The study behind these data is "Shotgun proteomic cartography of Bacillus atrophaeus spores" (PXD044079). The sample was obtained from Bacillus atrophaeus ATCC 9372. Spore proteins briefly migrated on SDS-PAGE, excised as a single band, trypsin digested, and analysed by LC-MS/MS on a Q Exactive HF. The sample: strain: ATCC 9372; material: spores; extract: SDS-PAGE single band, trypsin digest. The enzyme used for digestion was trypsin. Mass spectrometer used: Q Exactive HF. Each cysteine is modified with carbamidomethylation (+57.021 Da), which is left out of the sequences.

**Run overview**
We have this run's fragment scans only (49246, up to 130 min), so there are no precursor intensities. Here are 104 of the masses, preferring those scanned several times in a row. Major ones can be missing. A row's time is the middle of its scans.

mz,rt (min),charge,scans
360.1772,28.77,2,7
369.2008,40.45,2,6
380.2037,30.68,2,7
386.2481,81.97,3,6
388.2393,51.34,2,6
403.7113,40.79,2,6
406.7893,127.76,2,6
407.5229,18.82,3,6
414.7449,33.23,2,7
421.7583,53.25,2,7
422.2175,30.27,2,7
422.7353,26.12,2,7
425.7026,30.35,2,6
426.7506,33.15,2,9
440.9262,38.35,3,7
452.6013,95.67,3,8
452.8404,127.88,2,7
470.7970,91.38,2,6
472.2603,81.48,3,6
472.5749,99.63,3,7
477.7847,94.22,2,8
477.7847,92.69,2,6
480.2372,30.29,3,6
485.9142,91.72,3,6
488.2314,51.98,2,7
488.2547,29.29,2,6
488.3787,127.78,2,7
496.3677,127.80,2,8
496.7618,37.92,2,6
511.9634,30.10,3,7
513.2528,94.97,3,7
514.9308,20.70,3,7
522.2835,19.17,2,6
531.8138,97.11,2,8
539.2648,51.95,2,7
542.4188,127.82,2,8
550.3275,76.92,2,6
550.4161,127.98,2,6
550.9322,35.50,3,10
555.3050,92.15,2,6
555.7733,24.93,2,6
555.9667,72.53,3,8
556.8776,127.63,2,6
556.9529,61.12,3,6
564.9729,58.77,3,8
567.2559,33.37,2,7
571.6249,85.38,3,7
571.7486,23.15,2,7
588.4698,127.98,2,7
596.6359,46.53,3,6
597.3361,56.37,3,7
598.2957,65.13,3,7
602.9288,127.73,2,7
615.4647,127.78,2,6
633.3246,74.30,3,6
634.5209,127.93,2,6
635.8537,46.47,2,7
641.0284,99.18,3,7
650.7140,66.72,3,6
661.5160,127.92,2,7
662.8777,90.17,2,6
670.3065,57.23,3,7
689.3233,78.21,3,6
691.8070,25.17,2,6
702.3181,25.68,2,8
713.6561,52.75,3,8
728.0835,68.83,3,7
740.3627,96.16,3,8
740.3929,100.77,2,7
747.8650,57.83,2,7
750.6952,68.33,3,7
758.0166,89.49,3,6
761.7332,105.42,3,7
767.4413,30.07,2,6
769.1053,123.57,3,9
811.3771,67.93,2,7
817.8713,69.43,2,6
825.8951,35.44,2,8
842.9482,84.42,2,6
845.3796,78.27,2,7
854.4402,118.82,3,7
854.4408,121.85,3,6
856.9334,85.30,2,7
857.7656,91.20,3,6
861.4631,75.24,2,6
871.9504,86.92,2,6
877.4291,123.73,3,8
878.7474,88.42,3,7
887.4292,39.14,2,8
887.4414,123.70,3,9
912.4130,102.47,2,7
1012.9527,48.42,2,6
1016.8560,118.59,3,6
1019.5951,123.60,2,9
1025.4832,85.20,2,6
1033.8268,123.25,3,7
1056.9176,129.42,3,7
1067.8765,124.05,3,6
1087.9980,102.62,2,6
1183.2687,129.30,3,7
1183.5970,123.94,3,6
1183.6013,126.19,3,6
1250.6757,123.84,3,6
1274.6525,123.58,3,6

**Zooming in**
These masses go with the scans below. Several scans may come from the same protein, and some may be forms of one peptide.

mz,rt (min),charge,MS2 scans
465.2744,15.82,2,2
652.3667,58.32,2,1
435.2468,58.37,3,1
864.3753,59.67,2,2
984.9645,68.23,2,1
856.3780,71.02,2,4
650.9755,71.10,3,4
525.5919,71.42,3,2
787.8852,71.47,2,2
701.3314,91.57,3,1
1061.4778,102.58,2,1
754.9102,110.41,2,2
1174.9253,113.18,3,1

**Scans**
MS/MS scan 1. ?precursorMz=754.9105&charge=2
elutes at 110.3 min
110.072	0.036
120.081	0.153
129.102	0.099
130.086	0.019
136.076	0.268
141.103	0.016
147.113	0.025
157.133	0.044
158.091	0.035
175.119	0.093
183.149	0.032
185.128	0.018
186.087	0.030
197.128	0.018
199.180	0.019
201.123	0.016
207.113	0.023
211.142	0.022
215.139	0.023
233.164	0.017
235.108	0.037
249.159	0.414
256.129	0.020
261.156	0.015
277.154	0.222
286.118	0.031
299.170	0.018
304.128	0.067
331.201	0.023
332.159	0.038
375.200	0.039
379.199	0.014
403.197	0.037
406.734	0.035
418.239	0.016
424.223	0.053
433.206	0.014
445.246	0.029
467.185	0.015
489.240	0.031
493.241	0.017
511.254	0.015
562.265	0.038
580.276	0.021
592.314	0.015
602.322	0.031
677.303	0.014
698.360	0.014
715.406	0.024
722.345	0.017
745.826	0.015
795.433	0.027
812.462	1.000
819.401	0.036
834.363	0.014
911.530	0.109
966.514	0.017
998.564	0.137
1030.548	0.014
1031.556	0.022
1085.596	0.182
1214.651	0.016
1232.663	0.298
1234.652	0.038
Assignment: YIFSSVPILNAER - very high, 99%
Marked peaks:
mz,ion
120.081,Imm-F
136.076,Imm-Y
158.091,y1-NH3
175.119,y1
183.149,internal PI-CO
186.087,internal NA
197.128,internal VP
207.113,internal FS-CO
211.142,internal PI
235.108,internal FS
249.159,a2
277.154,b2
299.170,internal LNA
375.200,y3
406.734,y7++
424.223,b3
489.240,y4
493.241,b4-H2O
511.254,b4
580.276,b5-H2O
602.322,y5
715.406,y6
795.433,y7-NH3
812.462,y7
911.530,y8
998.564,y9
1085.596,y10
1214.651,y11-H2O
1232.663,y11

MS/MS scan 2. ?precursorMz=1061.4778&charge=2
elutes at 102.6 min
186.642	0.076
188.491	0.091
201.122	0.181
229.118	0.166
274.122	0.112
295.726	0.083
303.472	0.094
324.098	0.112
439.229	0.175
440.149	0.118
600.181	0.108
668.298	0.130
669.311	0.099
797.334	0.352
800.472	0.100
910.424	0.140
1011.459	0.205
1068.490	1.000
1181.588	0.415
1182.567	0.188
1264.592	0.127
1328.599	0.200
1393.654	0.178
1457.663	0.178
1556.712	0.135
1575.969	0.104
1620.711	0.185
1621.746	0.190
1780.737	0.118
Assignment: EVLCYEM(ox)LGTIENDTYR - very high, 99%
Marked peaks:
mz,ion
201.122,a2
229.118,b2
274.122,internal LC
324.098,internal CY
439.229,y3
440.149,internal YEM(ox)
600.181,internal CYEM(ox)
668.298,y5
797.334,y6
910.424,y7
1011.459,y8
1068.490,y9
1181.588,y10
1328.599,y11
1393.654,y12-CH4SO
1457.663,y12
1556.712,y13-CH4SO
1620.711,y13
1780.737,y14

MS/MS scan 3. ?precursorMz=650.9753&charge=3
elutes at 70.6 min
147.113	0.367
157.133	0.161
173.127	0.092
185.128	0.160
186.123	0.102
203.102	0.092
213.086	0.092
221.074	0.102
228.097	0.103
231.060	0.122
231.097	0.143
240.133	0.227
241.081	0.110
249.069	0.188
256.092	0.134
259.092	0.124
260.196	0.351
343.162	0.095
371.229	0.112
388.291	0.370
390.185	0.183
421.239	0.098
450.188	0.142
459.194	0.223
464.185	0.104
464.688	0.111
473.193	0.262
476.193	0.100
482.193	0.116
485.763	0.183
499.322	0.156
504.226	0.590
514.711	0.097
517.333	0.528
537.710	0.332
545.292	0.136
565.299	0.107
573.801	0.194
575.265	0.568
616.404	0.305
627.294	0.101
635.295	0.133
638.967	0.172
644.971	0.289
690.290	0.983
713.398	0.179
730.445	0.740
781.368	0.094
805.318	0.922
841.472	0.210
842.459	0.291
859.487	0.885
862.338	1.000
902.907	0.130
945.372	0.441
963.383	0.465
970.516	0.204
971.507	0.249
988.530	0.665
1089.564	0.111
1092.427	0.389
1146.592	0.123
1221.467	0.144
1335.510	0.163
Assignment: no confident match

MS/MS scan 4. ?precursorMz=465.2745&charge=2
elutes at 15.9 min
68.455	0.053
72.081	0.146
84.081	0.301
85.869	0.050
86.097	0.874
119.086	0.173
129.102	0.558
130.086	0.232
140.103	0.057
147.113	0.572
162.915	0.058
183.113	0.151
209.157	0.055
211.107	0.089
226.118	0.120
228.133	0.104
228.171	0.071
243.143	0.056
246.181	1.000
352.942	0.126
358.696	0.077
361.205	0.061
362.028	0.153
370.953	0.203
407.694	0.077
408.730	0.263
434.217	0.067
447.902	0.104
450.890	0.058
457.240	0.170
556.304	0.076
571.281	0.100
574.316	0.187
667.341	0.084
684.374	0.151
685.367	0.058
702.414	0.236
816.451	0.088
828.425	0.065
Assignment: LNKNVDVK - very high, 99%
Marked peaks:
mz,ion
72.081,Imm-V
84.081,Imm-K-NH3
86.097,Imm-L/I
129.102,y1-H2O
130.086,y1-NH3
147.113,y1
211.107,b2-NH3
228.133,b2
228.171,y2-H2O
243.143,internal NK
246.181,y2
361.205,y3
408.730,y7++
457.240,internal KNVD
556.304,y5-H2O
574.316,y5
667.341,b6-NH3
684.374,b6
702.414,y6
816.451,y7

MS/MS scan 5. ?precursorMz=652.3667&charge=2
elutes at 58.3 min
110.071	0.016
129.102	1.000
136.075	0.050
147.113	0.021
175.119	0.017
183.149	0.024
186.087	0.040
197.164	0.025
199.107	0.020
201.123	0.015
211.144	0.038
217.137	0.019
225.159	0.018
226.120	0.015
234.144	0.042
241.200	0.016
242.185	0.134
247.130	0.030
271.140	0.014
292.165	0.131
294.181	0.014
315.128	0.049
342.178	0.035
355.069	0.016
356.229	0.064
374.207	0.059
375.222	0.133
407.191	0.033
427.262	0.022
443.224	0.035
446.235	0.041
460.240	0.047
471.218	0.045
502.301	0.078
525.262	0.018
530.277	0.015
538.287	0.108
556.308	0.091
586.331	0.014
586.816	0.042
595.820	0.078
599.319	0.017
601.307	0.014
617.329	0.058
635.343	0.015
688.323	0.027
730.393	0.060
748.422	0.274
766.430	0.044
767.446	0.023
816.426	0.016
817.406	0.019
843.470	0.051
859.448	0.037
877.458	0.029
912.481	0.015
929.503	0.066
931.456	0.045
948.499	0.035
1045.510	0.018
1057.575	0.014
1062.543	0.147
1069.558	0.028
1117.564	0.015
Assignment: LKNAEPIYKDL - very high, 99%
Marked peaks:
mz,ion
136.075,Imm-Y
225.159,b2-NH3
242.185,b2
247.130,y2
315.128,internal NAE
356.229,b3
374.207,internal PIY
375.222,y3
407.191,internal YKD
427.262,b4
443.224,internal KNAE
502.301,internal PIYK
538.287,y4
556.308,b5
586.816,b10++
595.820,y10++
617.329,internal PIYKD
635.343,b6-H2O
748.422,y6
766.430,b7
859.448,y7-H2O
877.458,y7
912.481,b8-NH3
929.503,b8
948.499,y8
1045.510,y9-NH3
1062.543,y9

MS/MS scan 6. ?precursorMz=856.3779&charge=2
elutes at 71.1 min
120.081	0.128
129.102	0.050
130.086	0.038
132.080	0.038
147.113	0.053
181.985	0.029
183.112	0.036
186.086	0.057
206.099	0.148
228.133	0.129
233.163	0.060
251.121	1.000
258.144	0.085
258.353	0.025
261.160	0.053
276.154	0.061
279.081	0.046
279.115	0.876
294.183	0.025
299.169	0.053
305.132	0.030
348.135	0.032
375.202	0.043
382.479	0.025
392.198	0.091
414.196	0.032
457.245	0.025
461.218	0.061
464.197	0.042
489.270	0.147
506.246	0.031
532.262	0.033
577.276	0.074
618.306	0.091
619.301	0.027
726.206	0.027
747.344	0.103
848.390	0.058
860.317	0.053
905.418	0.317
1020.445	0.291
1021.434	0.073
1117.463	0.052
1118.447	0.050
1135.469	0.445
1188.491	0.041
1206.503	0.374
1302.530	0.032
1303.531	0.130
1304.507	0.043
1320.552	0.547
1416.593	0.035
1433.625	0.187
Assignment: MFINADDGTEENVEK - very high, 99%
Marked peaks:
mz,ion
120.081,Imm-F
129.102,y1-H2O
130.086,y1-NH3
147.113,y1
186.086,internal NA
228.133,internal IN
233.163,internal FI-CO
251.121,a2
258.144,y2-H2O
261.160,internal FI
276.154,y2
279.115,b2
299.169,internal INA
375.202,internal FIN
392.198,b3
414.196,internal INAD
489.270,y4
506.246,b4
577.276,b5
618.306,y5
747.344,y6
848.390,y7
905.418,y8
1020.445,y9
1117.463,y10-H2O
1118.447,y10-NH3
1135.469,y10
1188.491,y11-H2O
1206.503,y11
1302.530,y12-H2O
1303.531,y12-NH3
1320.552,y12
1416.593,y13-NH3
1433.625,y13

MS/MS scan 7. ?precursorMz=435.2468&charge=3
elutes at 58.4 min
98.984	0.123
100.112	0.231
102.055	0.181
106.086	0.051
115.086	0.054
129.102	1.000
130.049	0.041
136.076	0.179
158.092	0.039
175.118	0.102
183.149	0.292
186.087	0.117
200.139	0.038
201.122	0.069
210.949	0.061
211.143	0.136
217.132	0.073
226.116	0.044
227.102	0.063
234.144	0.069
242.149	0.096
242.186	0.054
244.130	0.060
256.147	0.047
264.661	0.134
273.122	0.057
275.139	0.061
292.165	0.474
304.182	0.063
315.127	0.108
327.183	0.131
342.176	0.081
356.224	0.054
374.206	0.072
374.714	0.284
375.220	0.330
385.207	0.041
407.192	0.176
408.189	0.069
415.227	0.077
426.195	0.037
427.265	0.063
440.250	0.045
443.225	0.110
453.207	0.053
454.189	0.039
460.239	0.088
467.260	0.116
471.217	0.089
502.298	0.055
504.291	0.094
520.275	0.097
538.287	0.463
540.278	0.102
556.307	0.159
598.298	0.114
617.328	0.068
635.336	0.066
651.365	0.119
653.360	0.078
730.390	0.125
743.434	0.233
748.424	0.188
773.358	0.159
The same neutral mass as scan 5, at another charge and at about the same time. The peaks in common include scan 5's b2, b3, b4, b5, y3, y4 and y6.
Assignment: LKNAEPIYKDL - very high, 99%
Marked peaks:
mz,ion
102.055,Imm-E
136.076,Imm-Y
242.186,b2
315.127,internal NAE
327.183,b6++
356.224,b3
374.206,internal PIY
374.714,y6++
375.220,y3
407.192,internal YKD
427.265,b4
443.225,internal KNAE
502.298,internal PIYK
520.275,y4-H2O
538.287,y4
556.307,b5
617.328,internal PIYKD
651.365,y5
653.360,b6
748.424,y6

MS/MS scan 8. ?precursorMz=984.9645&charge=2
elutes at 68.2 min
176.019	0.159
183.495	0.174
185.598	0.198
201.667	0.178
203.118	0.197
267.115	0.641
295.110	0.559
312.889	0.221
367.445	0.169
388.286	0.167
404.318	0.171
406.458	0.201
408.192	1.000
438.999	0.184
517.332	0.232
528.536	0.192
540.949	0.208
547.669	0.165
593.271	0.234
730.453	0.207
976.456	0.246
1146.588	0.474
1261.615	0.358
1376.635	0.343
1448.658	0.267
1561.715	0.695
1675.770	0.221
Assignment: M(ox)FINADDGTEENVEKLK - very high, 99%
Marked peaks:
mz,ion
267.115,a2
295.110,b2
388.286,y3
408.192,b3
517.332,y4
593.271,b5
730.453,y6
976.456,parent-NH3++
1146.588,y10
1261.615,y11
1376.635,y12
1561.715,y14

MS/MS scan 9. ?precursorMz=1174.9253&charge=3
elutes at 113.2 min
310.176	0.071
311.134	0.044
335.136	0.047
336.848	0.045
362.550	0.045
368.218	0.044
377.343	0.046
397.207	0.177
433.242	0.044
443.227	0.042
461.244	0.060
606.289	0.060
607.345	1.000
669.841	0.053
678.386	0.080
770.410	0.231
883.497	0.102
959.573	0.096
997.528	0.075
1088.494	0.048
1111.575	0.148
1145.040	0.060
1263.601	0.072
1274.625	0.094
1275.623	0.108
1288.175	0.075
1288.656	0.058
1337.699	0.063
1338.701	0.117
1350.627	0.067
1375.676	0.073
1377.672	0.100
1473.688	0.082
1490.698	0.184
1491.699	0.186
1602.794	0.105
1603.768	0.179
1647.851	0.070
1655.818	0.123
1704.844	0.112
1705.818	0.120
Assignment: VASIGLHPAISQYNGFYTLDTYNNLYPLSYK - very high, 99%
Marked peaks:
mz,ion
310.176,y2
397.207,y3
433.242,y7-H2O++
607.345,y5
678.386,b7
770.410,y6
883.497,y7
959.573,b10
997.528,y8
1111.575,y9
1263.601,b23++
1274.625,y10
1275.623,y10 isotope
1337.699,b13
1375.676,y11
1473.688,y12-NH3
1490.698,y12
1491.699,y25++
1603.768,y13
1655.818,b16
1704.844,y14

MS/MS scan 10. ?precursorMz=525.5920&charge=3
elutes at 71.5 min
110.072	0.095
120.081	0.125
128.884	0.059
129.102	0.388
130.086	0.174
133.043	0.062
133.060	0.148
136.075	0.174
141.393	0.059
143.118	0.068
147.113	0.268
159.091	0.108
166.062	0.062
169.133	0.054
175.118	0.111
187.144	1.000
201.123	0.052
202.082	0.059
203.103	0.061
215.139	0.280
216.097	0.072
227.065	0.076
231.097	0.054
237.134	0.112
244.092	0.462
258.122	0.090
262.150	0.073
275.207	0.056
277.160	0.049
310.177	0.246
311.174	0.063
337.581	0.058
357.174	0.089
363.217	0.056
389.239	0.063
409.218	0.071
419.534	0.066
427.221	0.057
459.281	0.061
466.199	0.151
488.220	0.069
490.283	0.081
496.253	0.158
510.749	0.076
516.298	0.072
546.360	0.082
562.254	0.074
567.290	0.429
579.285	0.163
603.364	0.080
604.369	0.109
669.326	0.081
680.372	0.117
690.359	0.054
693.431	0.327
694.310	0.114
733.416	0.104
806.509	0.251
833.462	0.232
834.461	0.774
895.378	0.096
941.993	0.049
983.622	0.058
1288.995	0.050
Assignment: VHDNLDSNIAWYK - very high, 99%
Marked peaks:
mz,ion
110.072,Imm-H
129.102,y1-H2O
130.086,y1-NH3
136.075,Imm-Y
147.113,y1
159.091,Imm-W
237.134,b2
310.177,y2
466.199,b4
496.253,y3
562.254,b5-NH3
567.290,y4
579.285,b5
680.372,y5
694.310,b6
895.378,b8
Another precursor seems to contribute: TLTELTLEK [z=2] - b2 215.139, y3 389.239, y4 490.283, y5 603.364, y7 833.462

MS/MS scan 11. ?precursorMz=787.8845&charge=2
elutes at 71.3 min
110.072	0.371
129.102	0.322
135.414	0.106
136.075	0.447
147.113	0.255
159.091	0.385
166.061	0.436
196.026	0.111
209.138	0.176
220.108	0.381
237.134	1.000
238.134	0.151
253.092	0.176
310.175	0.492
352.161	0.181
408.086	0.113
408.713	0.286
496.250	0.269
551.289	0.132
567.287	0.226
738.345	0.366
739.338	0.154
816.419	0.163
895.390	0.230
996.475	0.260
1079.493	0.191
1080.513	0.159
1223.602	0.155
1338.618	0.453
Same neutral mass as scan 10, at another charge and at about the same time. The peaks in common include scan 10's b2, b8, y1, y2, y3 and y4.
Assignment: VHDNLDSNIAWYK - very high, 99%
Marked peaks:
mz,ion
110.072,Imm-H
129.102,y1-H2O
136.075,Imm-Y
147.113,y1
159.091,Imm-W
209.138,a2
237.134,b2
253.092,internal HD
310.175,y2
352.161,b3
496.250,y3
567.287,y4
738.345,y12++
895.390,b8
996.475,y8
1079.493,b10
1223.602,y10
1338.618,y11

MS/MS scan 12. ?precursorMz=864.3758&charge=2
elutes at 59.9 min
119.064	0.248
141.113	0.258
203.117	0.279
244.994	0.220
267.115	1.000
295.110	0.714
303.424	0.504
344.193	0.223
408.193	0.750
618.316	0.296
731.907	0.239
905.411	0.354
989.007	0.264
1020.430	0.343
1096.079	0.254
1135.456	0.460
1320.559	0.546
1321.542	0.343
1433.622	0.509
Relative to scan 6, the neutral mass is about 16.00 Da heavier. Recurring here: that scan's y5, y8, y9, y10, y12 and y13. Moved by the same mass: that scan's b2 to 295.110, b3 to 408.193.
Assignment: M(ox)FINADDGTEENVEK - high, 90%
Marked peaks:
mz,ion
267.115,a2
295.110,b2
344.193,b3-CH4SO
408.193,b3
618.316,y5
905.411,y8
1020.430,y9
1135.456,y10
1320.559,y12
1433.622,y13

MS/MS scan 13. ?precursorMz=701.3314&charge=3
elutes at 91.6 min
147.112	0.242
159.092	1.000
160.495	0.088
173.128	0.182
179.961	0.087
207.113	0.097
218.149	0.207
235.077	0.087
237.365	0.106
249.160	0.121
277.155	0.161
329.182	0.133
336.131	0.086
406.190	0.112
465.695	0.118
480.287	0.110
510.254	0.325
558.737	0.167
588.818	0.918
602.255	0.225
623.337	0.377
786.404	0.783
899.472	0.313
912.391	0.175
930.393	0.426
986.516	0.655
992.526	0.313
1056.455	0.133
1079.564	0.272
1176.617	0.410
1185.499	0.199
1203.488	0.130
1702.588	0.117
Assignment: KFDHEDSAWSIYLYEAK - very high, 99%
Marked peaks:
mz,ion
147.112,y1
159.092,Imm-W
218.149,y2
249.160,internal IY-CO
277.155,internal IY
329.182,y3-H2O
465.695,b8++
510.254,y4
558.737,b9++
602.255,b10++
623.337,y5
786.404,y6
899.472,y7
912.391,b8-H2O
930.393,b8
986.516,y8
1185.499,b10-H2O
1203.488,b10

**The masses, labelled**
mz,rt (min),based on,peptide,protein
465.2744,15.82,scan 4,LNKNVDVK,Spore membrane component (A0ABM5LYI6)
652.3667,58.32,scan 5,LKNAEPIYKDL,Spore membrane component (A0ABM5LYI6)
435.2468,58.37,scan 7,LKNAEPIYKDL,Spore membrane component (A0ABM5LYI6)
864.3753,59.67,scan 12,M(ox)FINADDGTEENVEK,Spore membrane component (A0ABM5LYI6)
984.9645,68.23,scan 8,M(ox)FINADDGTEENVEKLK,Spore membrane component (A0ABM5LYI6)
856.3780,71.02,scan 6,MFINADDGTEENVEK,Spore membrane component (A0ABM5LYI6)
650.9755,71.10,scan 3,unknown,-
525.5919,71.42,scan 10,VHDNLDSNIAWYK,Integral inner membrane protein (A0ABN3ZAM6)
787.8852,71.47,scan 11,VHDNLDSNIAWYK,Integral inner membrane protein (A0ABN3ZAM6)
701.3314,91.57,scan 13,KFDHEDSAWSIYLYEAK,Integral inner membrane protein (A0ABN3ZAM6)
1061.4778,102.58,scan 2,EVLCYEM(ox)LGTIENDTYR,Spore membrane component (A0ABM5LYI6)
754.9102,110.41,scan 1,YIFSSVPILNAER,Integral inner membrane protein (A0ABN3ZAM6)
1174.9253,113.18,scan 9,VASIGLHPAISQYNGFYTLDTYNNLYPLSYK,Integral inner membrane protein (A0ABN3ZAM6)

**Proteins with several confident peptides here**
- Scans 1, 9, 10, 11 and 13: 4 peptides of Integral inner membrane protein (BATR1942_04420, A0ABN3ZAM6). These scans cover residues 40-52, 432-462, 528-540 and 548-564 of its 564 residues.
- Scans 2, 4, 5, 6, 7, 8 and 12: 5 peptides of Spore membrane component (BATR1942_09340, A0ABM5LYI6). These scans cover residues 386-393 and 407-449 of its 449 residues.